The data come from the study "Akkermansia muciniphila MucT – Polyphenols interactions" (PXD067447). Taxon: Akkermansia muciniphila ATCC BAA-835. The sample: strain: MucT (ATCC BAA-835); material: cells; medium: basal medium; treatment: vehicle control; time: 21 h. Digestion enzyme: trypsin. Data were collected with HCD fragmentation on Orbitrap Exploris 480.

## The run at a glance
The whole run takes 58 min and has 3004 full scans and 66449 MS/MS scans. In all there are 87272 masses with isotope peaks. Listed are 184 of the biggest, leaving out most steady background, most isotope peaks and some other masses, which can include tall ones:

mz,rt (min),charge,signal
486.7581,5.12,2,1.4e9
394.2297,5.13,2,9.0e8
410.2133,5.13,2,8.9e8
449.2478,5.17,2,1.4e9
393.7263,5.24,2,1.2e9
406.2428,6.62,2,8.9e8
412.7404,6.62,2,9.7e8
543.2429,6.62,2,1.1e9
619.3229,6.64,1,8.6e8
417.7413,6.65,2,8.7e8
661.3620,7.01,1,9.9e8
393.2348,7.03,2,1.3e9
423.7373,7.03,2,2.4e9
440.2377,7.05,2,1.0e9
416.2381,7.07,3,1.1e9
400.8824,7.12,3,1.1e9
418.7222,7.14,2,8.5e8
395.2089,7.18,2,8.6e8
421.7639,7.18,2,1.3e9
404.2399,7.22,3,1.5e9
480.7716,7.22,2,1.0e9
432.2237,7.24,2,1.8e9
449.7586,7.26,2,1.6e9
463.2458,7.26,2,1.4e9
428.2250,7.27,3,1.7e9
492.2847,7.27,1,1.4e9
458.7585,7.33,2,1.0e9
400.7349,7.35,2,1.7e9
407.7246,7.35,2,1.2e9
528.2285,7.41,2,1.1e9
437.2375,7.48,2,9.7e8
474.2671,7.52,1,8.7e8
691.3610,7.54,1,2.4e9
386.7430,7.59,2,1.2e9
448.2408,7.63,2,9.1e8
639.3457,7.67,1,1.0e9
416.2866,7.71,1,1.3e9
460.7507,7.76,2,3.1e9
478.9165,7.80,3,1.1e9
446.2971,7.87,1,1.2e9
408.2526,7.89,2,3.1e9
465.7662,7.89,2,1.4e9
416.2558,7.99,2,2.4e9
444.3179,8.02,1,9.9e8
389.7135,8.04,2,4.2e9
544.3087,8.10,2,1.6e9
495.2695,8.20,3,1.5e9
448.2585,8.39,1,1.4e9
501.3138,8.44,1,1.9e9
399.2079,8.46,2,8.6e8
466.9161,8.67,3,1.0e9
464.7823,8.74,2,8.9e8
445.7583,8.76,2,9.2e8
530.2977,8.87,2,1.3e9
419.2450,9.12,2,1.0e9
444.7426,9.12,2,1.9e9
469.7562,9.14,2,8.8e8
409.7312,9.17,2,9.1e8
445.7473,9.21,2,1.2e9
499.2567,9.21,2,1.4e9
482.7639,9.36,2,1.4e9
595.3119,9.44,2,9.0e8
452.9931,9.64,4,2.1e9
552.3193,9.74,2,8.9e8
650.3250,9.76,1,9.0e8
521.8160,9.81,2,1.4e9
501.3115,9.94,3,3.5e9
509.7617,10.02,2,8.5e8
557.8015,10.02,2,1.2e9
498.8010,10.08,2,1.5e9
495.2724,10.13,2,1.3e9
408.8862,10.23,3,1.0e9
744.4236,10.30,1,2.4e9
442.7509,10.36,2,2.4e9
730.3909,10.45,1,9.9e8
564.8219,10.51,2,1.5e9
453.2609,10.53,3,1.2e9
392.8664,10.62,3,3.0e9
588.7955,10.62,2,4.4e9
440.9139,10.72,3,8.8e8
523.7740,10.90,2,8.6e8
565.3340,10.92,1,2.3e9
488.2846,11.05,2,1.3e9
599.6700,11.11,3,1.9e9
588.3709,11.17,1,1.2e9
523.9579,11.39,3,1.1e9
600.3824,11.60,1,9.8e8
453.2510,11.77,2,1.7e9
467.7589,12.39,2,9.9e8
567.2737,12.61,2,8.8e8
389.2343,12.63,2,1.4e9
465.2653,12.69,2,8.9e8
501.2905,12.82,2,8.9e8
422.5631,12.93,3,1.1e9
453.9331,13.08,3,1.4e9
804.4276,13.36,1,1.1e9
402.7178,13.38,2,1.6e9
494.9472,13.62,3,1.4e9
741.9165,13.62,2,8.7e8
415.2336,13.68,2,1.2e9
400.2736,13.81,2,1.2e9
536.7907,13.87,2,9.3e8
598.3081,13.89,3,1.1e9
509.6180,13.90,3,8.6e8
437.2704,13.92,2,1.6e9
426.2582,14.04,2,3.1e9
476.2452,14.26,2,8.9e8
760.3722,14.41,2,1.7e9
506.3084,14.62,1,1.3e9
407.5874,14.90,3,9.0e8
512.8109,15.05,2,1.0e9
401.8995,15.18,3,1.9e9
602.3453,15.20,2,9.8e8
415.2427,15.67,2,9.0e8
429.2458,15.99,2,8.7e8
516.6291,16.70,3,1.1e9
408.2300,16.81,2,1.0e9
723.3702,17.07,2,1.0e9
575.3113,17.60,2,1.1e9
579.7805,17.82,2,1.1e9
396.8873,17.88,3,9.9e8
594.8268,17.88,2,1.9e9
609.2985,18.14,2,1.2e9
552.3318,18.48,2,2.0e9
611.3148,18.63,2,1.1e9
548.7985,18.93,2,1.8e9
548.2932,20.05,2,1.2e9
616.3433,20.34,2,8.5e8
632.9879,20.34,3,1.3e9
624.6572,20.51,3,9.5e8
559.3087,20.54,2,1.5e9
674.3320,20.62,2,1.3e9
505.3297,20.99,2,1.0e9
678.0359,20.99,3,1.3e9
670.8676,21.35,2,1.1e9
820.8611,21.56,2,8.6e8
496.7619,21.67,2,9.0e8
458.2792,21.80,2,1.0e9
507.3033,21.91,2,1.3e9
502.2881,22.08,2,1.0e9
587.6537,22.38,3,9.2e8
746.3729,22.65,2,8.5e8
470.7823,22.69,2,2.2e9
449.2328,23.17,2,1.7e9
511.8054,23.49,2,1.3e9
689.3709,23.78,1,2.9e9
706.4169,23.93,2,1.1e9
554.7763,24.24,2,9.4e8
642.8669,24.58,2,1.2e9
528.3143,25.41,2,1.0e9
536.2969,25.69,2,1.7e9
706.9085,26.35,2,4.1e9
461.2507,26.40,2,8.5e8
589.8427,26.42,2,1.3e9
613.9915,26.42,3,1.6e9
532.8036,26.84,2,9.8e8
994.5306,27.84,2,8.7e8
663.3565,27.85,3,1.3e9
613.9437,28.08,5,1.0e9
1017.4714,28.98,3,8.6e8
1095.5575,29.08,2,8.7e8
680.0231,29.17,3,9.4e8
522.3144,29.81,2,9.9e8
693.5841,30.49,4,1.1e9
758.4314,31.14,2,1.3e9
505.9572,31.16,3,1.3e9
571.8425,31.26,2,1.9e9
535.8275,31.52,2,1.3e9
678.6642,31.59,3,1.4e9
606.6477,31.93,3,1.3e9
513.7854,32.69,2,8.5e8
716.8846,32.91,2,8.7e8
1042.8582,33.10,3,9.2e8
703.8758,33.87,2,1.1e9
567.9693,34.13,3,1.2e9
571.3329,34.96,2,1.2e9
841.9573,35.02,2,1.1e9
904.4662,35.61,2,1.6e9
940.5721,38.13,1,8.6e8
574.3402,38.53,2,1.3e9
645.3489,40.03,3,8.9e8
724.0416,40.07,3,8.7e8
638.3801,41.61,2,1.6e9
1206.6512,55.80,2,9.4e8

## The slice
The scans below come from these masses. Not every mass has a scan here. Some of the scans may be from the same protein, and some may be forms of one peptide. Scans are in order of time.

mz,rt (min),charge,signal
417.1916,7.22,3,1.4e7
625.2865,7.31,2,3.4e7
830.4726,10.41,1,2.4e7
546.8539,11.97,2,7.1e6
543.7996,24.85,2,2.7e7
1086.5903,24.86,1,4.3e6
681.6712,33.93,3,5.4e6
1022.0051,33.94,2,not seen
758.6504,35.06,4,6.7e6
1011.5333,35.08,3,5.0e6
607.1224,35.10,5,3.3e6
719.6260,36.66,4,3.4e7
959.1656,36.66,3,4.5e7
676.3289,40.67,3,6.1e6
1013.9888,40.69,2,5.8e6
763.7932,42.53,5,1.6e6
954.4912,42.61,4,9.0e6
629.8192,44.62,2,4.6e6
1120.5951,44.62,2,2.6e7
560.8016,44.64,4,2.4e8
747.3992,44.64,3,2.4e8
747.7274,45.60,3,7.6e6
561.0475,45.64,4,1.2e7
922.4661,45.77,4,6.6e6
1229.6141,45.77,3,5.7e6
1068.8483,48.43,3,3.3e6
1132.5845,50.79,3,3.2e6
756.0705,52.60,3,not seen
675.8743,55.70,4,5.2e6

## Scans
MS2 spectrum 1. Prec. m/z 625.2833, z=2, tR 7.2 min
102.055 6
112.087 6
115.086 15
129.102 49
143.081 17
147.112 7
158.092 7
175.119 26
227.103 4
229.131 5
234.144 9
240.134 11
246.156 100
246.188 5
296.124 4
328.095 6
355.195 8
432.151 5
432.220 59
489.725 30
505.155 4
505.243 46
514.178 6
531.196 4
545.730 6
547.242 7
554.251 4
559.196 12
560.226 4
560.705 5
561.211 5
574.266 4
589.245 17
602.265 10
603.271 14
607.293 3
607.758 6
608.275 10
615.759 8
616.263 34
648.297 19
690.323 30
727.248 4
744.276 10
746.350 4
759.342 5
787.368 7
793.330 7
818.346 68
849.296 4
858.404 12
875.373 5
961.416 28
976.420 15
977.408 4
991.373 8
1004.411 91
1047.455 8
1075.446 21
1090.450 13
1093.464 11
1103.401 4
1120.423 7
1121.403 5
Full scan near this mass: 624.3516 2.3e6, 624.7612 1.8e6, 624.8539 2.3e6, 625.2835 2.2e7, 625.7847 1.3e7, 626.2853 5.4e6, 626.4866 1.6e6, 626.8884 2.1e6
What each peak is: y1 +R 175.119, y2 +A 246.156, y4 +GE 432.220, y5 +D 547.242, y6 +T 648.297, y9^2+ +CAR 489.725, y10^2+ +E 554.251, b2 +AA 143.081, b6 602.265, b8 +TD 818.346, b9 +G 875.373, b10 +E 1004.411, b11 +A 1075.446, y1-NH3 158.092, y2-NH3 229.131, y7-NH3 787.368, y8-NH3 858.404, y9-NH3 961.416, y10-NH3 1090.450, y10-NH3^2+ 545.730, a2 115.086, a10 976.420, a11 1047.455, Imm-E 102.055, Imm-R-NH3 112.087
Matches: {"AAECARTDGEAR": "99%"}
Protein: Enolase C-terminal domain-containing protein (Amuc_1816, B2UN23)

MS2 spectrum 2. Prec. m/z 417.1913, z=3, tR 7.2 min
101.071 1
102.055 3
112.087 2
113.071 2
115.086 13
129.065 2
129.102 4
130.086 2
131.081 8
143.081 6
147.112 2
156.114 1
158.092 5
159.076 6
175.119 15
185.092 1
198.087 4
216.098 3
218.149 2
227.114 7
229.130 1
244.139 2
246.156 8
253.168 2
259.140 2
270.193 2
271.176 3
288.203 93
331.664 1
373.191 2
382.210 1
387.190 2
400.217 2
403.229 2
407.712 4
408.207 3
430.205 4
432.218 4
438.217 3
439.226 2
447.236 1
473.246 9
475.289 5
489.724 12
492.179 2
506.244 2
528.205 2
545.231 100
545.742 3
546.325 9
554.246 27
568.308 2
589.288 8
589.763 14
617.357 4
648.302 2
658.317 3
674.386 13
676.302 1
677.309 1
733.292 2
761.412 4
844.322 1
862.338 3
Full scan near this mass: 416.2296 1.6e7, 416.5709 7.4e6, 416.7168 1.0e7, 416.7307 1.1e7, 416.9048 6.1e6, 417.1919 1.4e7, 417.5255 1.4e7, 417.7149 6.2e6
The same neutral mass as scan 1, in a different charge state and at about the same time. Shared peaks include that scan's b2, y1, y2, y4, y6, y9^2+ and y10^2+.
What each peak is: y1 +R 175.119, y2 +A 246.156, y4 +GE 432.218, y6 +TD 648.302, y8^2+ +AR 438.217, y9^2+ +C 489.724, y10^2+ +E 554.246, y11^2+ +A 589.763, b2 +AA 143.081, y1-NH3 158.092, y2-NH3 229.130, a2 115.086, internal-RTDG 430.205, Imm-E 102.055, Imm-R-NH3 112.087
Matches: {"AAECARTDGEAR": "99%"}
Protein: Enolase C-terminal domain-containing protein (Amuc_1816, B2UN23)

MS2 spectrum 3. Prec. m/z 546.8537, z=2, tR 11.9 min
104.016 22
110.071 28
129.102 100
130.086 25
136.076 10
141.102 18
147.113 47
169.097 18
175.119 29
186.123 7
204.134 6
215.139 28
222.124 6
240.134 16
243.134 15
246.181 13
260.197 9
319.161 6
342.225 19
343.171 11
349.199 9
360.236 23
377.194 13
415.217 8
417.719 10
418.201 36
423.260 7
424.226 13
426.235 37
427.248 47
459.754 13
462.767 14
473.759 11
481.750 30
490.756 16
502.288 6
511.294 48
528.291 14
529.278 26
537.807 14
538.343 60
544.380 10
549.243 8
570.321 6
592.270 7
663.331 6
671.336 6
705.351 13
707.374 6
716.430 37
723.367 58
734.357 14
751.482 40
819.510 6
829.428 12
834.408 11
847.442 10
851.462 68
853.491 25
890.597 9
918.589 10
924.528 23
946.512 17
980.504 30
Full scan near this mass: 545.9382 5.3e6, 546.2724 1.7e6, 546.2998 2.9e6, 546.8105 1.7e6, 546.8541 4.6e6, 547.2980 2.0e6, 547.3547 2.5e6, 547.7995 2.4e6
What each peak is: y1 +R 175.119, y7 751.482, b2 +KG 186.123, b3 +R 342.225, b9 918.589, b2-NH3 169.097, a9 890.597, precursor-NH3^2+ 538.343
Matches: {"KGRPLPLGVR": "90%"}
Protein: Enolase C-terminal domain-containing protein (Amuc_1816, B2UN23)

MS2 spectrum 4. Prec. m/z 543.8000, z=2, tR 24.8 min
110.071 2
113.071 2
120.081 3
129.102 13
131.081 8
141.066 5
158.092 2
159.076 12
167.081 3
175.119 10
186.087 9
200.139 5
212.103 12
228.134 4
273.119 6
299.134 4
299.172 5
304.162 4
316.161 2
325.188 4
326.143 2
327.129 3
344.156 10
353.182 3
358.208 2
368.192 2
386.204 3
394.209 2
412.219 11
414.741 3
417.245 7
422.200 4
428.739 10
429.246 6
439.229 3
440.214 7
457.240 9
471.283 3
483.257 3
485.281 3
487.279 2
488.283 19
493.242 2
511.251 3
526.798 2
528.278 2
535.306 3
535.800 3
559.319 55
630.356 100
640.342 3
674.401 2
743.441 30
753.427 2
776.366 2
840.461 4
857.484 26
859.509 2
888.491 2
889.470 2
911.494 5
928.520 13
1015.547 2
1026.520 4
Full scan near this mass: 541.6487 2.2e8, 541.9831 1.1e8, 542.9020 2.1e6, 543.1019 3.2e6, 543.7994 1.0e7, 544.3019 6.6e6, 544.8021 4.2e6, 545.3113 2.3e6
What each peak is: y1 +R 175.119, y2 +E 304.162, y3 +L 417.245, y4 +A 488.283, y5 +A 559.319, y6 +A 630.356, y7 +L 743.441, y8 +N 857.484, y8^2+ 429.246, y9 +A 928.520, y10 +S 1015.547, b2 +AS 159.076, b4 +AN 344.156, b5 +L 457.240, b6 +A 528.278, y1-NH3 158.092, y8-NH3 840.461, y9-NH3 911.494, b2-H2O 141.066, b3-H2O 212.103, b4-H2O 326.143, b4-NH3 327.129, b5-H2O 439.229, b5-NH3 440.214, b6-NH3 511.251, a2 131.081, a4 316.161, internal-AN 186.087, internal-NL-CO 200.139, internal-NL 228.134, internal-SAN 273.119, internal-ANL 299.172, internal-SANL 386.204
Matches: {"ASANLAAALER": "99%"}
Protein: Enolase C-terminal domain-containing protein (Amuc_1816, B2UN23)

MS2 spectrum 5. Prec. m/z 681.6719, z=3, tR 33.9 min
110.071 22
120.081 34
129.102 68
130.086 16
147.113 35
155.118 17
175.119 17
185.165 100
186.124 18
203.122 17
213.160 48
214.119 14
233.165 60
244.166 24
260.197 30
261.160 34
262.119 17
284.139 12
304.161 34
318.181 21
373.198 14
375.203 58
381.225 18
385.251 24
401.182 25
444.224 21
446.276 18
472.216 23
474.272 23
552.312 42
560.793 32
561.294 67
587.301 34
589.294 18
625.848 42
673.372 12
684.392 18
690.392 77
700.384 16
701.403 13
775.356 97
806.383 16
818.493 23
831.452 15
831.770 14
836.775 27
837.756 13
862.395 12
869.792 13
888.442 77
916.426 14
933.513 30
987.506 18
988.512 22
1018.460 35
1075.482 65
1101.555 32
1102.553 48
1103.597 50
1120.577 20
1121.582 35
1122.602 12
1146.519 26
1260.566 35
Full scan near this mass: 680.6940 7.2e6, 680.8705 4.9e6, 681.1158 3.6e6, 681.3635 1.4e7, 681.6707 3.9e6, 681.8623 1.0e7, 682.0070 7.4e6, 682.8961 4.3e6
What each peak is: y1 +K 147.113, y2 +P 244.166, y3 +H 381.225, y6 +FYD 806.383, y8 +PD 1018.460, y9 +G 1075.482, y10 +A 1146.519, y11 +N 1260.566, b2 +IV 213.160, b12 1122.602, y1-H2O 129.102, y1-NH3 130.086, a2 185.165, internal-VN[Ammonia-loss]GF 401.182, Imm-H 110.071, Imm-F 120.081
Matches: {"IVAVN[Ammonia-loss]GFVNAGPDFYDHPK": "65%"}
Protein: Endoribonuclease L-PSP (Amuc_1705, B2UMG7), if the peptide is right

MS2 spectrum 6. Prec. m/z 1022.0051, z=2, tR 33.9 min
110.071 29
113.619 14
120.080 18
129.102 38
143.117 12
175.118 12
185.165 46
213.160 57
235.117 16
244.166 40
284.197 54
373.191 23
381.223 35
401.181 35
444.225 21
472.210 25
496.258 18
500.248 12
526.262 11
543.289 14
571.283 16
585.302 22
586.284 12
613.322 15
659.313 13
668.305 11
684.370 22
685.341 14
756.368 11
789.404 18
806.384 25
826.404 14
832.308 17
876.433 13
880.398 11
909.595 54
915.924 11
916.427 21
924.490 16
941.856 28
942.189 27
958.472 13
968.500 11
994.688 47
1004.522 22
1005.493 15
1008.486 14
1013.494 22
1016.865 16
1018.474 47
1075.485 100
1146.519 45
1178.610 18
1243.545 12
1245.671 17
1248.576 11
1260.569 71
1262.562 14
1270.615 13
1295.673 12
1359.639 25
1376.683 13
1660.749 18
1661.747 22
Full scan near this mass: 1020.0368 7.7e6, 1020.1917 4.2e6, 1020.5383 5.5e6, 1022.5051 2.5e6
What each peak is: y2 +PK 244.166, y3 +H 381.223, y4 +D 496.258, y5 +Y 659.313, y6 +F 806.384, y8 +PD 1018.474, y9 +G 1075.485, y10 +A 1146.519, y11 +N 1260.569, y12 +V 1359.639, y15 +N[Ammonia-loss]GF 1660.749, y16^2+ +V 880.398, y17^2+ +A 915.924, b2 +IV 213.160, b3 +A 284.197, b7 684.370, y1-H2O 129.102, y11-NH3 1243.545, a2 185.165, precursor-NH3^2+ 1013.494, internal-HP 235.117, internal-VN[Ammonia-loss]GF 401.181, Imm-H 110.071, Imm-F 120.080, y17^2+ isotope 916.427, y15 isotope 1661.747
Matches: {"IVAVN[Ammonia-loss]GFVNAGPDFYDHPK": "70%"}
Protein: Endoribonuclease L-PSP (Amuc_1705, B2UMG7), if the peptide is right

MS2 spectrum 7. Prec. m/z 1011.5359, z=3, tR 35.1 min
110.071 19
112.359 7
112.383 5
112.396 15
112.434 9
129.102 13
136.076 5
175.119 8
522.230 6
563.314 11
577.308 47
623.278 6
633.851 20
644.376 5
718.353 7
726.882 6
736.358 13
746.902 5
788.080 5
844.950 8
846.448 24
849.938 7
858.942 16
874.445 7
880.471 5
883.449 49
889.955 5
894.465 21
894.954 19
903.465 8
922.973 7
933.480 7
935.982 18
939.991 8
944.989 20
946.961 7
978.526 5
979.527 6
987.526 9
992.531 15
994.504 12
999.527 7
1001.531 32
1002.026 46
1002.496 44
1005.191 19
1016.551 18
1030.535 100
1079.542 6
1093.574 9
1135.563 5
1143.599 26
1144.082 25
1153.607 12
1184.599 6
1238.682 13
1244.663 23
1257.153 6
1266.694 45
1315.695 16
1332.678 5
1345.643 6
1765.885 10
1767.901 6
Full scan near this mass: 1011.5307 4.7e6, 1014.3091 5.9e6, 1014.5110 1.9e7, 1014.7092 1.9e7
What each peak is: y1 +R 175.119, y6 644.376, y9 +SCV 933.480, y10 +P 1030.535, y12 +TL 1244.663, y13 +A 1315.695, y14^2+ +H 726.882, y17 +PES 1765.885, y17^2+ 883.449, y18^2+ +I 939.991, b8 846.448, b9 +G 903.465, b10 +L 1016.551, b11 +H 1153.607, b11^2+ 577.308, b12 +I 1266.694, b12^2+ 633.851, b14^2+ +PE 746.902, b16^2+ +SH 858.942, b17^2+ +A 894.465, b18^2+ +T 944.989, b19^2+ +L 1001.531, b21^2+ +PS 1093.574, y11-H2O^2+ 563.314, y17-H2O^2+ 874.445, b10-NH3 999.527, b16-H2O^2+ 849.938, b18-H2O^2+ 935.982, b19-H2O^2+ 992.531, precursor-H2O^3+ 1005.191, internal-PESHA 522.230, internal-PESHAT 623.278, Imm-H 110.071, b19^2+ isotope 1002.026
Matches: {"ARGVSLFDGLHIPESHATLPSCVSPATIR picked at isotope +1": "99%"}
Protein: Enolase C-terminal domain-containing protein (Amuc_1816, B2UN23)

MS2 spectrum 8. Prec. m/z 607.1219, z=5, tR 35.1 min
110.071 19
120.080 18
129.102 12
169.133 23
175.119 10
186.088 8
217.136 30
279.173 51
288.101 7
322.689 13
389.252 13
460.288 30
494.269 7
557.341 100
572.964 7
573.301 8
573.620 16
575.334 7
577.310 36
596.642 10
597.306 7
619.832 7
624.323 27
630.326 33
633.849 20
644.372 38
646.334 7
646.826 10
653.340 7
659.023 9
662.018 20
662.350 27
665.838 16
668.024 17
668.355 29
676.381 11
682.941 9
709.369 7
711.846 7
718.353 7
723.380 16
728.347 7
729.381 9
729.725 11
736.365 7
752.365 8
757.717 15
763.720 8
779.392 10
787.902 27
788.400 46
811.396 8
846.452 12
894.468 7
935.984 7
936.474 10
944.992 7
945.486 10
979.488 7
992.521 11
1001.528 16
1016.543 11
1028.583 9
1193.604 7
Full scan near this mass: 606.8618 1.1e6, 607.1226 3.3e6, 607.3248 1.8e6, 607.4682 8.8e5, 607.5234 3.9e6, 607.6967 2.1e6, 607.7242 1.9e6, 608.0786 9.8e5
What each peak is: y1 +R 175.119, y3 +TI 389.252, y4 +A 460.288, y5 +P 557.341, y5^2+ 279.173, y6 +S 644.372, y6^2+ 322.689, b8 846.452, b10 +GL 1016.543, b11^2+ +H 577.310, b12^2+ +I 633.849, b16^3+ 572.964, b17^2+ +A 894.468, b17^3+ 596.642, b18^2+ +T 944.992, b18^3+ 630.326, b19^2+ +L 1001.528, b19^3+ 668.024, b21^3+ +PS 729.381, b22^3+ +C 763.720, b18-H2O^2+ 935.984, b18-NH3^2+ 936.474, b19-H2O^2+ 992.521, internal-PSC 288.101, Imm-H 110.071, Imm-F 120.080, b16^3+ isotope 573.301, b19^3+ isotope 668.355, b18^2+ isotope 945.486
Matches: {"ARGVSLFDGLHIPESHATLPSCVSPATIR": "99%"}
Protein: Enolase C-terminal domain-containing protein (Amuc_1816, B2UN23)

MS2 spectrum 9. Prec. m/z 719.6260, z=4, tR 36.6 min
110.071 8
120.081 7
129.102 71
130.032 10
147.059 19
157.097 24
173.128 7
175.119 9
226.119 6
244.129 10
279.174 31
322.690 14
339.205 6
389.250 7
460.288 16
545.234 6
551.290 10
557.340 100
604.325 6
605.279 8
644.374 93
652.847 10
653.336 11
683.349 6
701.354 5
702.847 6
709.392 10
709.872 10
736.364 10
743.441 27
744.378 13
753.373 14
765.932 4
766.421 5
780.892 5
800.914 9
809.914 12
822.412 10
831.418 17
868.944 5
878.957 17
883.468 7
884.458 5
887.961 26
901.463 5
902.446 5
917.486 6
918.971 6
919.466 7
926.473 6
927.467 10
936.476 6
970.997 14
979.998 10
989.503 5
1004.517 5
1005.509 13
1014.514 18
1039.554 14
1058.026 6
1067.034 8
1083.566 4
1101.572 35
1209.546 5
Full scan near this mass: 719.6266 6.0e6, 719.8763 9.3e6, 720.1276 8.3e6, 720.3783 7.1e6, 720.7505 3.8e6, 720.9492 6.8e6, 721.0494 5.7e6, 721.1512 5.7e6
Against scan 8, the neutral mass is about 156.10 Da lighter. Recurring here: scan 8's y1, y3, y4, y5, y5^2+, y6 and y6^2+.
What each peak is: y1 +R 175.119, y3 +TI 389.250, y4 +A 460.288, y5 +P 557.340, y5^2+ 279.174, y6 +S 644.374, y6^2+ 322.690, y7 +V 743.441, y8 +C[Propionamide] 917.486, y9 +S 1004.517, y10 +P 1101.572, y10^2+ 551.290, y17^2+ 918.971, b2 +GV 157.097, b3 +S 244.129, b9 926.473, b10 +I 1039.554, b15^2+ 780.892, b16^2+ +T 831.418, b17^2+ +L 887.961, b19^2+ +PS 979.998, b20^2+ +C[Propionamide] 1067.034, y10-H2O 1083.566, b3-H2O 226.119, b4-H2O 339.205, b14-H2O^2+ 736.364, b16-H2O^2+ 822.412, b17-H2O^2+ 878.957, b19-H2O^2+ 970.997, b20-H2O^2+ 1058.026, a2 129.102, internal-PSC[Propionamide]VS 545.234, Imm-H 110.071, Imm-F 120.081, y17^2+ isotope 919.466
Matches: {"GVSLFDGLHIPESHATLPSC[Propionamide]VSPATIR": "90%"}
Protein: Enolase C-terminal domain-containing protein (Amuc_1816, B2UN23)

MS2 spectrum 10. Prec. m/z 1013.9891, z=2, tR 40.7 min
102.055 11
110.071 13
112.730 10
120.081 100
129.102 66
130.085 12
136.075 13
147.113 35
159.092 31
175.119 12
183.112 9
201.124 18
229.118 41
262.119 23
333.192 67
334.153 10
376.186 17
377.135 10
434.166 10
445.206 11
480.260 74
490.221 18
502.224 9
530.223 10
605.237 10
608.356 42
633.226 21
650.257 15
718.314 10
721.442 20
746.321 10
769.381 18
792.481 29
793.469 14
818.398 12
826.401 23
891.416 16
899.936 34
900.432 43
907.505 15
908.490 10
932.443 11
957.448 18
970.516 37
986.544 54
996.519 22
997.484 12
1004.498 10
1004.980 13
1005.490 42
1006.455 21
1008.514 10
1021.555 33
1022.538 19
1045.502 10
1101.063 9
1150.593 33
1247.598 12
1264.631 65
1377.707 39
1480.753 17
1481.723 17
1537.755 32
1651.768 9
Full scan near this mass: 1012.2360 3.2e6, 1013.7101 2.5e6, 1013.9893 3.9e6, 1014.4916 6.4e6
What each peak is: y1 +K 147.113, y2 +W 333.192, y3 +F 480.260, y4 +K 608.356, y5 +L 721.442, y6 +A 792.481, y7 +D 907.505, y8 +N 1021.555, y9 +E 1150.593, y10 +N 1264.631, y11 +L 1377.707, y13 +GC 1537.755, y13^2+ 769.381, y14 +N 1651.768, y14^2+ 826.401, y15^2+ +F 899.936, y16^2+ +D 957.448, b2 +LD 229.118, b3 +F 376.186, b6 +NGC 650.257, y1-H2O 129.102, y1-NH3 130.085, y10-NH3 1247.598, y15-NH3^2+ 891.416, b5-NH3 530.223, b6-NH3 633.226, b7-NH3 746.321, a2 201.124, precursor-H2O^2+ 1004.980, precursor-NH3^2+ 1005.490, internal-FN 262.119, internal-FW 334.153, internal-DFNG 434.166, Imm-E 102.055, Imm-F 120.081, Imm-W 159.092, y15^2+ isotope 900.432
Matches: {"LDFNGCLNENDALKFWK": "99%"}
Protein: Enolase C-terminal domain-containing protein (Amuc_1816, B2UN23)

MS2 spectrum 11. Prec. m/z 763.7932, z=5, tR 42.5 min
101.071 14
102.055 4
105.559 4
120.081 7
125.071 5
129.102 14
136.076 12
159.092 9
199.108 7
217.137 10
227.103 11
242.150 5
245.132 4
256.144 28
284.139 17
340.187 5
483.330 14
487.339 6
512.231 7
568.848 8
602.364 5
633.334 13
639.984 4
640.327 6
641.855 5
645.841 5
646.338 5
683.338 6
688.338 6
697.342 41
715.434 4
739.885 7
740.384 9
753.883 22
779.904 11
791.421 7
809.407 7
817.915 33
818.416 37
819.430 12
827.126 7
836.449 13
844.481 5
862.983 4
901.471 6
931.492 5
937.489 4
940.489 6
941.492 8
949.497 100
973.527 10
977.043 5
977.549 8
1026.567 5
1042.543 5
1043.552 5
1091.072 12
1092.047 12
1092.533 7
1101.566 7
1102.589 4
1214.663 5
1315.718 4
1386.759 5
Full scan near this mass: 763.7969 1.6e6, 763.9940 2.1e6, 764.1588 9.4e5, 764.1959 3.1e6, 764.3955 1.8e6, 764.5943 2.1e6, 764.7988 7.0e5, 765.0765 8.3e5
What each peak is: y4 487.339, y5 +D 602.364, y6 +L 715.434, y7 +E 844.481, y8 +E 973.527, y10 +LQ 1214.663, y11 +T 1315.718, y12 +A 1386.759, y14^2+ +GD 779.904, y15^2+ +L 836.449, y17^2+ +PE 949.497, y17^3+ 633.334, y18^2+ +W 1042.543, y19^2+ +P 1091.072, b5 483.330, b13^2+ 645.841, b14^2+ +C 697.342, b15^2+ +I 753.883, b16^2+ +Q 817.915, b18^3+ +PW 639.984, y1-H2O 129.102, y17-H2O^2+ 940.489, b3-H2O^2+ 120.081, b14-H2O^2+ 688.338, b16-NH3^2+ 809.407, internal-PE-CO 199.108, internal-PE 227.103, internal-IQ 242.150, internal-PW-CO 256.144, internal-PW 284.139, internal-PEL 340.187, internal-PELGD 512.231, Imm-Q 101.071, Imm-E 102.055, Imm-Y 136.076, Imm-W 159.092, b13^2+ isotope 646.338, b16^2+ isotope 818.416
Matches: {"KGALIKTDEGGYGCIQPWPELGDATLQEELDALRK": "99%"}
Protein: Enolase C-terminal domain-containing protein (Amuc_1816, B2UN23)

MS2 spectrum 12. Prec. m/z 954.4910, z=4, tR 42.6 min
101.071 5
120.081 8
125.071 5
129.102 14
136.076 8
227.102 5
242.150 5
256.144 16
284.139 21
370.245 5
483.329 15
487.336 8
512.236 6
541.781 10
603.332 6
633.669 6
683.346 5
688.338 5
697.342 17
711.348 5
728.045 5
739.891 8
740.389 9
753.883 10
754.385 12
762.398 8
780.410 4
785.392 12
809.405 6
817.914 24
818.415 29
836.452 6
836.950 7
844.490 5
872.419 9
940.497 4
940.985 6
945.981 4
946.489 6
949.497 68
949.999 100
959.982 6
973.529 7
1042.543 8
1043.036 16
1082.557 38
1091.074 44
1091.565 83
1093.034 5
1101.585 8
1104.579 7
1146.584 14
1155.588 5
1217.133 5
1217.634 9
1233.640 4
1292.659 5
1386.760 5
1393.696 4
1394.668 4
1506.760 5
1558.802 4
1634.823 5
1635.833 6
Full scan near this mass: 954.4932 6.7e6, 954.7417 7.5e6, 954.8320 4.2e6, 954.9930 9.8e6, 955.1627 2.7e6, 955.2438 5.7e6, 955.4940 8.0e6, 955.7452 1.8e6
Same neutral mass as scan 11, in a different charge state and at about the same time. The peaks in common include scan 11's y4, y7, y8, y12, y15^2+, y17^2+, y18^2+ and y19^2+.
What each peak is: y4 487.336, y7 +ELD 844.490, y8 +E 973.529, y9 +Q 1101.585, y12 +ATL 1386.760, y14 +GD 1558.802, y15^2+ +L 836.452, y17^2+ +PE 949.497, y18^2+ +W 1042.543, y19^2+ +P 1091.074, b4 370.245, b5 +I 483.329, b12 1233.640, b14 +GC 1393.696, b14^2+ 697.342, b15 +I 1506.760, b15^2+ 753.883, b16 +Q 1634.823, b16^2+ 817.914, y1-H2O 129.102, y17-H2O^2+ 940.497, y17-NH3^2+ 940.985, y19-NH3^2+ 1082.557, y20-NH3^2+ 1146.584, b3-H2O^2+ 120.081, b14-H2O^2+ 688.338, b16-NH3^2+ 809.405, precursor-H2O^4+ 949.999, internal-PE 227.102, internal-IQ 242.150, internal-PW-CO 256.144, internal-PW 284.139, internal-PELGD 512.236, Imm-Q 101.071, Imm-Y 136.076, b15^2+ isotope 754.385, b16^2+ isotope 818.415, y15^2+ isotope 836.950, y18^2+ isotope 1043.036, b16 isotope 1635.833
Matches: {"KGALIKTDEGGYGCIQPWPELGDATLQEELDALRK": "90%"}
Protein: Enolase C-terminal domain-containing protein (Amuc_1816, B2UN23)

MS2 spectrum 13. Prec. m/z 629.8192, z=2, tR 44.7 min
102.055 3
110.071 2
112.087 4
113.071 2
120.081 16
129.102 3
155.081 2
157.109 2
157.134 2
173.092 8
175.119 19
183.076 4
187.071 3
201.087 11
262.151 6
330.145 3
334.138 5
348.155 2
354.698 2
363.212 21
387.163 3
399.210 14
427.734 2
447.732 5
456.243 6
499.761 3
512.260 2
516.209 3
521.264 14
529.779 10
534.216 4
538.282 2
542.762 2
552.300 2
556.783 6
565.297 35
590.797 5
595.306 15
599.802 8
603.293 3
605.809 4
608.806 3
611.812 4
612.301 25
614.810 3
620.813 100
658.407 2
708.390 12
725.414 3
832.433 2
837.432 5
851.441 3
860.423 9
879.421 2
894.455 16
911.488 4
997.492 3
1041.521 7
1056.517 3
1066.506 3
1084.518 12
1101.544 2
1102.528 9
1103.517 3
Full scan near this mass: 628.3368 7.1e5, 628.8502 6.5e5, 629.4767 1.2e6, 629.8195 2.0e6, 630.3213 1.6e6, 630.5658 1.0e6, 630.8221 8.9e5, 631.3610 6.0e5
What each peak is: y1 +R 175.119, y2 +S 262.151, y3 +H 399.210, y6 +IGR 725.414, y6^2+ 363.212, y7^2+ +E 427.734, y8 +G 911.488, y8^2+ 456.243, y9^2+ +F 529.779, y10^2+ +A 565.297, b2 +EA 201.087, b3 +F 348.155, b5 +GE 534.216, b8 +IGR 860.423, b9 +H 997.492, b10 +S 1084.518, b10^2+ 542.762, y1-H2O 157.109, y4-NH3 538.282, y5-NH3 595.306, y6-NH3 708.390, y6-NH3^2+ 354.698, y7-NH3 837.432, y8-NH3 894.455, y8-NH3^2+ 447.732, y9-NH3 1041.521, y9-NH3^2+ 521.264, y10-NH3^2+ 556.783, b2-H2O 183.076, b3-H2O 330.145, b4-H2O 387.163, b5-H2O 516.209, b10-H2O 1066.506, a1 102.055, a2 173.092, a8 832.433, a10 1056.517, precursor-H2O^2+ 620.813, internal-GE 187.071, internal-FGE 334.138, Imm-H 110.071, Imm-R-NH3 112.087, Imm-F 120.081
Matches: {"EAFGEIGRHSR": "99%"}
Protein: Endoribonuclease L-PSP (Amuc_1705, B2UMG7)

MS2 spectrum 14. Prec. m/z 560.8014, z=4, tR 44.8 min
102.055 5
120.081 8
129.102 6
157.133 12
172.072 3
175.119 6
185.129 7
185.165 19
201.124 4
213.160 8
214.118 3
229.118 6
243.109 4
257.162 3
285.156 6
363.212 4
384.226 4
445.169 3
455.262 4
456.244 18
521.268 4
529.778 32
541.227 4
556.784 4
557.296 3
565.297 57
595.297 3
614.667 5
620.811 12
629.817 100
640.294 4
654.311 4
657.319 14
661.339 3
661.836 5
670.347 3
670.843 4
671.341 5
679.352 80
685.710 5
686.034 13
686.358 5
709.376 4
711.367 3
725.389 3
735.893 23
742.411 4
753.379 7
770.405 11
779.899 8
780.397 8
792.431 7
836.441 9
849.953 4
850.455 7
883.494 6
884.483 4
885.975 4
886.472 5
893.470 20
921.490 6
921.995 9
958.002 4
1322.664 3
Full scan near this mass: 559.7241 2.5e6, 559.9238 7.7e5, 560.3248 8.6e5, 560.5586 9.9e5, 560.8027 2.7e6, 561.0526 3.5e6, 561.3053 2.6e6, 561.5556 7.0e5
Compared with scan 13, the neutral mass is about 981.55 Da heavier. The two peak together, so the shorter may have broken off the longer in the ion source. The peaks in common include scan 13's y1, y6^2+, y8^2+, y9^2+ and y10^2+.
What each peak is: y1 +R 175.119, y6^2+ 363.212, y8^2+ +GE 456.244, y9^2+ +F 529.778, y10^2+ +A 565.297, y11^2+ +E 629.817, y12^2+ +V 679.352, y13^2+ +L 735.893, y14^2+ +L 792.431, y15^2+ +D 849.953, y16^2+ +S 893.470, b2 +VL 213.160, b4 +NG 384.226, b5 +A 455.262, b7 +SD 657.319, b8 +L 770.405, b9 +L 883.494, b18^2+ 921.490, y7-H2O 836.441, y9-NH3^2+ 521.268, y10-NH3^2+ 556.784, y11-H2O^2+ 620.811, y12-H2O^2+ 670.347, y12-NH3^2+ 670.843, b7-NH3 640.294, b8-NH3 753.379, a2 185.165, a8 742.411, internal-NG 172.072, internal-DL-CO 201.124, internal-DL 229.118, internal-NGA 243.109, internal-LNG 285.156, Imm-E 102.055, Imm-F 120.081, y12-NH3^2+ isotope 671.341, y15^2+ isotope 850.455, b18^2+ isotope 921.995
Matches: {"VLNGASDLLVEAFGEIGRHSR": "99%"}
Protein: Endoribonuclease L-PSP (Amuc_1705, B2UMG7)

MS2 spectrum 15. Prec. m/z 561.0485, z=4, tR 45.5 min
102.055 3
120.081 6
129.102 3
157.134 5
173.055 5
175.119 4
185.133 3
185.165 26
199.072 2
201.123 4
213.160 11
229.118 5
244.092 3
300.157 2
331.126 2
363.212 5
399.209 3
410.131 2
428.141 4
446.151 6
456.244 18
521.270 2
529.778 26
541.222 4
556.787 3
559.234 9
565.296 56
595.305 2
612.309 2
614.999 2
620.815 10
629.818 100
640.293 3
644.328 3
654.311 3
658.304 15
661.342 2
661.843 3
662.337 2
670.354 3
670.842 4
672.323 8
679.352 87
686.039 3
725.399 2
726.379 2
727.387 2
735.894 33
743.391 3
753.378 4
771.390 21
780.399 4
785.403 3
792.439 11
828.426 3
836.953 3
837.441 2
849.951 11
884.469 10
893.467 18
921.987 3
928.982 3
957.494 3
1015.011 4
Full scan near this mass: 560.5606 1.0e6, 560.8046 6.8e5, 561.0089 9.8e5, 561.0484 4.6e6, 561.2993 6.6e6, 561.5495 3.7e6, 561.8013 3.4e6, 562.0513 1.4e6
Against scan 14, this peptide measures about 0.99 Da heavier. Recurring here: scan 14's y9^2+, y10^2+, y11^2+, y12^2+, y13^2+, y14^2+, y15^2+ and y16^2+. Moved by the same mass, divided by the ion's charge: that scan's b5 to 456.244, b7 to 658.304, b8 to 771.390, b9 to 884.469, b18^2+ to 921.987.
What each peak is: y1 +R 175.119, y3 +HS 399.209, y6^2+ +IGR 363.212, y9^2+ +FGE 529.778, y10^2+ +A 565.296, y11^2+ +E 629.818, y12^2+ +V 679.352, y13^2+ +L 735.894, y14^2+ +L 792.439, y15^2+ +D 849.951, y16^2+ +S 893.467, y17^2+ +A 928.982, y18^2+ +G 957.494, y19^2+ +N[Deamidated] 1015.011, b2 +VL 213.160, b5 +N[Deamidated]GA 456.244, b7 +SD 658.304, b8 +L 771.390, b9 +L 884.469, b18^2+ 921.987, y5-NH3 595.305, y7-NH3 837.441, y9-NH3^2+ 521.270, y11-H2O^2+ 620.815, y12-NH3^2+ 670.842, y13-NH3^2+ 727.387, b7-H2O 640.293, b8-H2O 753.378, a2 185.165, a8 743.391, precursor-NH3^4+ 556.787, internal-N[Deamidated]G 173.055, internal-LN[Deamidated]-CO 201.123, internal-LN[Deamidated] 229.118, internal-N[Deamidated]GA 244.092, internal-VEA 300.157, internal-N[Deamidated]GAS 331.126, Imm-E 102.055, Imm-F 120.081
Matches: {"VLN[Deamidated]GASDLLVEAFGEIGRHSR": "98%"}
Protein: Endoribonuclease L-PSP (Amuc_1705, B2UMG7)

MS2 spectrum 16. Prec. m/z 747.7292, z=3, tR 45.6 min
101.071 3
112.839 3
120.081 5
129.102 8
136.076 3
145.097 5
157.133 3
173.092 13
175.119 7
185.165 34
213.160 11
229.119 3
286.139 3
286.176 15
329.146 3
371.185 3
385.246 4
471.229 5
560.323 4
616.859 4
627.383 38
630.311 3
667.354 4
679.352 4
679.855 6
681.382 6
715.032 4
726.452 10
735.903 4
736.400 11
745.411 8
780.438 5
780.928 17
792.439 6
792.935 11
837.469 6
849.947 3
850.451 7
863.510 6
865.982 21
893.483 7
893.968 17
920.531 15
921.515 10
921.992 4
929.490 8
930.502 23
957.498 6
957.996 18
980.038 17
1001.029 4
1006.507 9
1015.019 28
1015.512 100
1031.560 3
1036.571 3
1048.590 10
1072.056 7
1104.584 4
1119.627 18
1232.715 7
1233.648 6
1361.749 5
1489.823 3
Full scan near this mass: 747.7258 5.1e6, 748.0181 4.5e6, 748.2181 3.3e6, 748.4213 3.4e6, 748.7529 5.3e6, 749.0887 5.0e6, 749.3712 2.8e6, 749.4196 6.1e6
The same neutral mass and time as scan 15, whose b18^2+, y12^2+, y13^2+, y14^2+, y15^2+, y16^2+, y18^2+ and y19^2+ are here too. So it is probably the same peptide, though this scan can't settle it alone.
What each peak is: no ion series assigned
Matches: unidentified

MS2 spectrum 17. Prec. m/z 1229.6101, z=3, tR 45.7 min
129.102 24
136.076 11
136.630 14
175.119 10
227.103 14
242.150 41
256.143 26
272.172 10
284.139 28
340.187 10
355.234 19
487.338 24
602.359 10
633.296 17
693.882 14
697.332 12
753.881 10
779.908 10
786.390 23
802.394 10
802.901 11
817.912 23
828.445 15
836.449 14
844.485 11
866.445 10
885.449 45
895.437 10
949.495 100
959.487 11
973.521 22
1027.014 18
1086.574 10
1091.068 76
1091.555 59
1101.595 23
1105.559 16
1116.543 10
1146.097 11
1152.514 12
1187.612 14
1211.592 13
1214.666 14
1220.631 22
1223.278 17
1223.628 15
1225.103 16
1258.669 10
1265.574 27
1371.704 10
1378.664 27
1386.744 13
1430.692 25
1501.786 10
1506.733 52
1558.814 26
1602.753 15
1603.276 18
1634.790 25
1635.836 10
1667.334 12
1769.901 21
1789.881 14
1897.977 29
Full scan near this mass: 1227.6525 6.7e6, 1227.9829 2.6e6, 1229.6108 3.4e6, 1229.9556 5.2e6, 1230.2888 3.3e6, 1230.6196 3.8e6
Relative to scan 11, this peptide measures about 128.12 Da lighter. The peaks in common include scan 11's y7, y8, y10, y12, y14^2+, y15^2+, y17^2+ and y19^2+. Shifted by that mass, divided by the ion's charge: scan 11's b14^2+ to 633.296 (b13^2+ here).
What each peak is: y4 487.338, y5 +D 602.359, y7 +EL 844.485, y8 +E 973.521, y9 +Q 1101.595, y10 +L 1214.666, y12 +AT 1386.744, y12^2+ 693.882, y13 +D 1501.786, y14 +G 1558.814, y14^2+ 779.908, y15^2+ +L 836.449, y17 +PE 1897.977, y17^2+ 949.495, y19^2+ +PW 1091.068, y29^2+ 1602.753, b3 +GAL 242.150, b4 +I 355.234, b8 828.445, b11 +GGY 1105.559, b13 +GC 1265.574, b13^2+ 633.296, b14 +I 1378.664, b15 +Q 1506.733, b15^2+ 753.881, b16^2+ +P 802.394, b17 +W 1789.881, b17^2+ 895.437, y1-H2O 129.102, y20-H2O^2+ 1146.097, precursor-H2O^3+ 1223.628, internal-PE 227.103, internal-PW-CO 256.143, internal-PW 284.139, internal-PEL 340.187, Imm-Y 136.076, b16^2+ isotope 802.901
Matches: {"GALIKTDEGGYGCIQPWPELGDATLQEELDALRK": "90%"}
Protein: Enolase C-terminal domain-containing protein (Amuc_1816, B2UN23)

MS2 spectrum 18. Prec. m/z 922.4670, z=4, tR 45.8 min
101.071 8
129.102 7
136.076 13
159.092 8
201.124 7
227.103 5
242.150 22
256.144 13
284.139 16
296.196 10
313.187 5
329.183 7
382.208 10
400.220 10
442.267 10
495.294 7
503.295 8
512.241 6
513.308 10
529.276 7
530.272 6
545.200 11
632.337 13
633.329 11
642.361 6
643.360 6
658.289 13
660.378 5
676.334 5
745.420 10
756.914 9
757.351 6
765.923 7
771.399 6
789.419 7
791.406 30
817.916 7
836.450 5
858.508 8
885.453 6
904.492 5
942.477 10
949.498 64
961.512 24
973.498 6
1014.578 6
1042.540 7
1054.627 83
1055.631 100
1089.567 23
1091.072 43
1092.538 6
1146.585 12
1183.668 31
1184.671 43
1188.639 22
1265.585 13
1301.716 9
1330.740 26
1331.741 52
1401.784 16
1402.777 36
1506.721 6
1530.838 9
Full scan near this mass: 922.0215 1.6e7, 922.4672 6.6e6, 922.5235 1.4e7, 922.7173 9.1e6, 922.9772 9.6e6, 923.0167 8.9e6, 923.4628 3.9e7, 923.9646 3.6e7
Same neutral mass as scan 17, in a different charge state and at about the same time. Shared peaks include scan 17's b3, b13, b15, y15^2+, y17^2+ and y19^2+.
What each peak is: y15^2+ 836.450, y17^2+ +PE 949.498, y17^3+ 633.329, y18^2+ +W 1042.540, y19^2+ +P 1091.072, b3 +GAL 242.150, b9 885.453, b10 +G 942.477, b13 +YGC 1265.585, b15 +IQ 1506.721, y1-H2O 129.102, y14-NH3^2+ 771.399, y20-NH3^2+ 1146.585, a2 101.071, Imm-Y 136.076, Imm-W 159.092
Matches: {"GALIKTDEGGYGCIQPWPELGDATLQEELDALRK": "60%"}
Protein: Enolase C-terminal domain-containing protein (Amuc_1816, B2UN23), if the peptide is right
Likely interfering peptide: LSIQAFEPVLIEGSAIR/2 at m/z 922.02, with b2 201.124, b4 442.267, y5 503.295, y6 632.337, y7 745.420, b7 789.419, y8 858.508, y10 1054.627, y11 1183.668, y12 1330.740

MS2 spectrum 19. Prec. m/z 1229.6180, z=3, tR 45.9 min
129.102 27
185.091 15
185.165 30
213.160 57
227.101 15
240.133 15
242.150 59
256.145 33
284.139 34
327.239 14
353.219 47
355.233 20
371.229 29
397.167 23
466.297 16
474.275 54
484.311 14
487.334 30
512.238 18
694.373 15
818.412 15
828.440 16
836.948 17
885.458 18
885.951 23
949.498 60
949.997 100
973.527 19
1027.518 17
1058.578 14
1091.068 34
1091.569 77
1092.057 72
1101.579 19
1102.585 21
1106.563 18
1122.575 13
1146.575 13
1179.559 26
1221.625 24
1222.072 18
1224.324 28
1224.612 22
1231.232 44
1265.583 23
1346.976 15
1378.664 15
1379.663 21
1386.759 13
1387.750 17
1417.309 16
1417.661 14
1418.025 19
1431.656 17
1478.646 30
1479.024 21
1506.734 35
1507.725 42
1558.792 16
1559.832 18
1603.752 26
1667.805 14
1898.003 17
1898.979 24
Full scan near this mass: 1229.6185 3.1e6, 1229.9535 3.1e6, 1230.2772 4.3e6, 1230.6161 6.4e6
Same precursor as scan 17 and at about the same time. Shared peaks include that scan's y4, y8, y9, y12, y14, y17, y17^2+ and y19^2+.
What each peak is: y4 487.334, y8 973.527, y9 +Q 1101.579, y12 +ATL 1386.759, y14 +GD 1558.792, y17 +PEL 1898.003, y17^2+ 949.498, y19^2+ +PW 1091.068, b3 +GAL 242.150, b4 +I 355.233, b8 828.440, b9 +G 885.458, b13 1265.583, b14 +I 1378.664, b15 +Q 1506.734, b16 +P 1603.752, y1-H2O 129.102, y20-NH3^2+ 1146.575, b5-NH3 466.297, a4 327.239, internal-PELGD 512.238, y17^2+ isotope 949.997, y19^2+ isotope 1091.569, y9 isotope 1102.585, b14 isotope 1379.663, b15 isotope 1507.725
Matches: {"GALIKTDEGGYGCIQPWPELGDATLQEELDALRK": "90%"}
Protein: Enolase C-terminal domain-containing protein (Amuc_1816, B2UN23)

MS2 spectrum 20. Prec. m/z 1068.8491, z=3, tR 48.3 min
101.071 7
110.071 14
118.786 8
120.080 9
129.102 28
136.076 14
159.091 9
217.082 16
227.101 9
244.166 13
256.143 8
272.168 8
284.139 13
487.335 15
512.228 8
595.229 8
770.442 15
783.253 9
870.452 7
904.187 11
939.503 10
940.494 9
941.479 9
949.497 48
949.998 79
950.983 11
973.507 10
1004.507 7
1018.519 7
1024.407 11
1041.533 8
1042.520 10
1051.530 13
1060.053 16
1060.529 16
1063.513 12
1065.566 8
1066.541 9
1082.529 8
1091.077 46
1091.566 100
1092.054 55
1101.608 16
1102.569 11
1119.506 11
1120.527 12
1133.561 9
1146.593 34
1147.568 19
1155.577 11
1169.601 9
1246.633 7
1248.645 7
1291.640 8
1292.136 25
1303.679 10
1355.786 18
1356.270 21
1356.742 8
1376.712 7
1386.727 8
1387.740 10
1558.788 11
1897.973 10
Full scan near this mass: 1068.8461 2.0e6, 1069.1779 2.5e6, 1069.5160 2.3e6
Against scan 17, the neutral mass is about 482.28 Da lighter. Shared peaks include scan 17's y4, y9, y14, y17, y17^2+ and y19^2+.
What each peak is: y4 487.335, y9 1101.608, y14 1558.788, y17 +PEL 1897.973, y17^2+ 949.497, y18^2+ +W 1042.520, y19^2+ +P 1091.077, y23^2+ 1291.640, b2 +TD 217.082, b8 783.253, b10 +IQ 1024.407, y1-H2O 129.102, y17-H2O^2+ 940.494, y19-NH3^2+ 1082.529, y20-NH3^2+ 1146.593, Imm-Q 101.071, Imm-Y 136.076, Imm-W 159.091, y17^2+ isotope 949.998
Matches: {"TDEGGYGCIQPWPELGDATLQEELDALRK": "90%"}
Protein: Enolase C-terminal domain-containing protein (Amuc_1816, B2UN23)

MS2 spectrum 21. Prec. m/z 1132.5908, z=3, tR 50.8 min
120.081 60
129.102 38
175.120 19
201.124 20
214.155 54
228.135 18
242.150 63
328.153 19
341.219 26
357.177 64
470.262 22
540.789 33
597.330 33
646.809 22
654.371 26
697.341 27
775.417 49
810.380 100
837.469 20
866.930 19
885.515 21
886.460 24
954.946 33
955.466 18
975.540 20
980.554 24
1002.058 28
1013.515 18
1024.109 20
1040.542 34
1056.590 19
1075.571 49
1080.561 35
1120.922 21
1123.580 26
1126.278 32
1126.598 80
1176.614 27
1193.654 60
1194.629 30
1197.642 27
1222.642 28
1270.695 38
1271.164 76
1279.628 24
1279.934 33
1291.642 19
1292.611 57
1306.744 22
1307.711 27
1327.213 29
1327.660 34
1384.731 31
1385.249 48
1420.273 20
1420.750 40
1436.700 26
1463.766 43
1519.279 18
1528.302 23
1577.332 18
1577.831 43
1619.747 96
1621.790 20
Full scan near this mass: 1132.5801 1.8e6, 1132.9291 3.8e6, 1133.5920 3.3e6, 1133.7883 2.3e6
What each peak is: no ion series assigned
Matches: no peptide assigned

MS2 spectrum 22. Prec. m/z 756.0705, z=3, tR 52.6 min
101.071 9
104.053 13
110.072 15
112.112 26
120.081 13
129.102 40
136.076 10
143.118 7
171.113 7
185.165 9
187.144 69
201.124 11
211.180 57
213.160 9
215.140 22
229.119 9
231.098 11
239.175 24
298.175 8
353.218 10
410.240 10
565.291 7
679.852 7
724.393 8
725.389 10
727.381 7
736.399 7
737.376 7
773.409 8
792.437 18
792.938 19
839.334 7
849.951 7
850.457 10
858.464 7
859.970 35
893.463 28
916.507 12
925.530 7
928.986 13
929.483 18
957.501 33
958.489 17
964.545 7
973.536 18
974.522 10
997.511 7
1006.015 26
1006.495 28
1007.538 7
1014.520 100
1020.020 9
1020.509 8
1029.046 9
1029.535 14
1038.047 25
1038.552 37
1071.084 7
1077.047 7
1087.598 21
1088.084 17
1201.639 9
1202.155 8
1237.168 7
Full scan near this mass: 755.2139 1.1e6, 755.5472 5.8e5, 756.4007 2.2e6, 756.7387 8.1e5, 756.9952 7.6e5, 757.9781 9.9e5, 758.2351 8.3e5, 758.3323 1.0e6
What each peak is: y10^2+ 565.291, y14^2+ 792.437, y15^2+ +D 849.951, y16^2+ +S 893.463, y17^2+ +A 928.986, y18^2+ +G 957.501, y19^2+ +N 1014.520, b2 +[Delta:H(2)C(2)]-VL 239.175, b3 +N 353.218, b4 +G 410.240, y13-NH3^2+ 727.381, y19-NH3^2+ 1006.015, b20-NH3^2+ 1038.047, a2 211.180, Imm-H 110.072, Imm-F 120.081, y14^2+ isotope 792.938, y15^2+ isotope 850.457, y17^2+ isotope 929.483, b20-NH3^2+ isotope 1038.552
Matches: {"[Delta:H(2)C(2)]-VLNGASDLLVEAFGEIGRHSR": "35%"}
Protein: Endoribonuclease L-PSP (Amuc_1705, B2UMG7), if the peptide is right

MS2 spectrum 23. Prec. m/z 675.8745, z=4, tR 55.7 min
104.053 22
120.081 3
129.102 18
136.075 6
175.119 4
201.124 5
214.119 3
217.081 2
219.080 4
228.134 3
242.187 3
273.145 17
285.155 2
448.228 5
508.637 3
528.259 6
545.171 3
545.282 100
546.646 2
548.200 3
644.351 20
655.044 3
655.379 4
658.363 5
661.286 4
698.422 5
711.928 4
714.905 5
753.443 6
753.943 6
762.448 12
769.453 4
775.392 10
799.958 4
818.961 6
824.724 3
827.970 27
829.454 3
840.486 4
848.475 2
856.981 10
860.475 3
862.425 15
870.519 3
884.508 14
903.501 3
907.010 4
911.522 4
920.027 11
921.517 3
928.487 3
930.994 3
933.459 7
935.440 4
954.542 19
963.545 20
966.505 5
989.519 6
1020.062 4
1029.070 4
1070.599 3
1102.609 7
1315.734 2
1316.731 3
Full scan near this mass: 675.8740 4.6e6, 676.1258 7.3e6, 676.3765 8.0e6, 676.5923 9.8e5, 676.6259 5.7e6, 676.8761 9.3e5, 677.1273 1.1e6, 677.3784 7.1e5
What each peak is: y1 +R 175.119, y3 +SW 448.228, y4 +P 545.282, y4^2+ 273.145, y5 +V 644.351, y6 +M 775.392, y7 +S 862.425, y8 +A 933.459, y16^2+ 930.994, y17^2+ +A 966.505, b2 +IK 242.187, b7 698.422, b8 +A 769.453, b9 +A 840.486, b10 +A 911.522, b13^2+ +LER 655.379, b14^2+ +L 711.928, b15^2+ +T 762.448, b15^3+ 508.637, b16^2+ +M 827.970, b17^2+ +L 884.508, b18^2+ +A 920.027, b19^2+ +S 963.545, b20^2+ +M 1029.070, y4-NH3 528.259, b15-H2O^2+ 753.443, b15-NH3^2+ 753.943, b16-H2O^2+ 818.961, b19-H2O^2+ 954.542, b20-H2O^2+ 1020.062, internal-AAA 214.119, internal-SM 219.080, internal-NL 228.134, Imm-M 104.053
Matches: {"IKASANLAAALERLTMLASMVPSWR": "99%"}
Protein: Enolase C-terminal domain-containing protein (Amuc_1816, B2UN23)

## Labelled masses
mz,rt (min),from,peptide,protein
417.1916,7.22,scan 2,AAECARTDGEAR,Enolase C-terminal domain-containing protein (B2UN23)
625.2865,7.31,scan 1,AAECARTDGEAR,Enolase C-terminal domain-containing protein (B2UN23)
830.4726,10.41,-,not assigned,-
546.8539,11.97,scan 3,KGRPLPLGVR,Enolase C-terminal domain-containing protein (B2UN23)
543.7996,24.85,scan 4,ASANLAAALER,Enolase C-terminal domain-containing protein (B2UN23)
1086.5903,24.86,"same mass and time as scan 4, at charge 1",ASANLAAALER,Enolase C-terminal domain-containing protein (B2UN23)
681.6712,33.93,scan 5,IVAVN[Ammonia-loss]GFVNAGPDFYDHPK (uncertain),"Endoribonuclease L-PSP (B2UMG7), if the peptide is right"
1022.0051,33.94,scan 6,IVAVN[Ammonia-loss]GFVNAGPDFYDHPK (uncertain),"Endoribonuclease L-PSP (B2UMG7), if the peptide is right"
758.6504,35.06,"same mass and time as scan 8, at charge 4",ARGVSLFDGLHIPESHATLPSCVSPATIR,Enolase C-terminal domain-containing protein (B2UN23)
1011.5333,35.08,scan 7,ARGVSLFDGLHIPESHATLPSCVSPATIR picked at isotope +1,Enolase C-terminal domain-containing protein (B2UN23)
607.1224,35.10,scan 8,ARGVSLFDGLHIPESHATLPSCVSPATIR,Enolase C-terminal domain-containing protein (B2UN23)
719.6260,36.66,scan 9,GVSLFDGLHIPESHATLPSC[Propionamide]VSPATIR,Enolase C-terminal domain-containing protein (B2UN23)
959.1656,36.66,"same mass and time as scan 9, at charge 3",GVSLFDGLHIPESHATLPSC[Propionamide]VSPATIR,Enolase C-terminal domain-containing protein (B2UN23)
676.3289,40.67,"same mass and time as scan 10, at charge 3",LDFNGCLNENDALKFWK,Enolase C-terminal domain-containing protein (B2UN23)
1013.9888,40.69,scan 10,LDFNGCLNENDALKFWK,Enolase C-terminal domain-containing protein (B2UN23)
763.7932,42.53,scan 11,KGALIKTDEGGYGCIQPWPELGDATLQEELDALRK,Enolase C-terminal domain-containing protein (B2UN23)
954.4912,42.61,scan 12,KGALIKTDEGGYGCIQPWPELGDATLQEELDALRK,Enolase C-terminal domain-containing protein (B2UN23)
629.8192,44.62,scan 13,EAFGEIGRHSR,Endoribonuclease L-PSP (B2UMG7)
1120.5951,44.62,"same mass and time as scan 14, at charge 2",VLNGASDLLVEAFGEIGRHSR,Endoribonuclease L-PSP (B2UMG7)
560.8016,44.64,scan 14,VLNGASDLLVEAFGEIGRHSR,Endoribonuclease L-PSP (B2UMG7)
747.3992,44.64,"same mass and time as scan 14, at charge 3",VLNGASDLLVEAFGEIGRHSR,Endoribonuclease L-PSP (B2UMG7)
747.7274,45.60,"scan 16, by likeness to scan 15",VLN[Deamidated]GASDLLVEAFGEIGRHSR,Endoribonuclease L-PSP (B2UMG7)
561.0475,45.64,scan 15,VLN[Deamidated]GASDLLVEAFGEIGRHSR,Endoribonuclease L-PSP (B2UMG7)
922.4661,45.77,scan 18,GALIKTDEGGYGCIQPWPELGDATLQEELDALRK (uncertain),"Enolase C-terminal domain-containing protein (B2UN23), if the peptide is right"
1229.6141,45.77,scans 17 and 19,GALIKTDEGGYGCIQPWPELGDATLQEELDALRK,Enolase C-terminal domain-containing protein (B2UN23)
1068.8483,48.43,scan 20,TDEGGYGCIQPWPELGDATLQEELDALRK,Enolase C-terminal domain-containing protein (B2UN23)
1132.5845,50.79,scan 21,not assigned,-
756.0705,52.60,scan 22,[Delta:H(2)C(2)]-VLNGASDLLVEAFGEIGRHSR (only a guess),"Endoribonuclease L-PSP (B2UMG7), if the peptide is right"
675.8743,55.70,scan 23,IKASANLAAALERLTMLASMVPSWR,Enolase C-terminal domain-containing protein (B2UN23)

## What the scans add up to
- Scans 1, 2, 3, 4, 7, 8, 9, 10, 11, 12, 17, 19, 20 and 23: 10 peptides of Enolase C-terminal domain-containing protein (Amuc_1816, B2UN23). These scans cover residues 24-108, 120-144 and 147-163 of its 316 residues. Scan 18 may belong here too.
- Scans 13, 14 and 15: 2 peptides of Endoribonuclease L-PSP (Amuc_1705, B2UMG7). These scans cover residues 112-132 of its 156 residues. Scans 5, 6 and 22 may belong here too.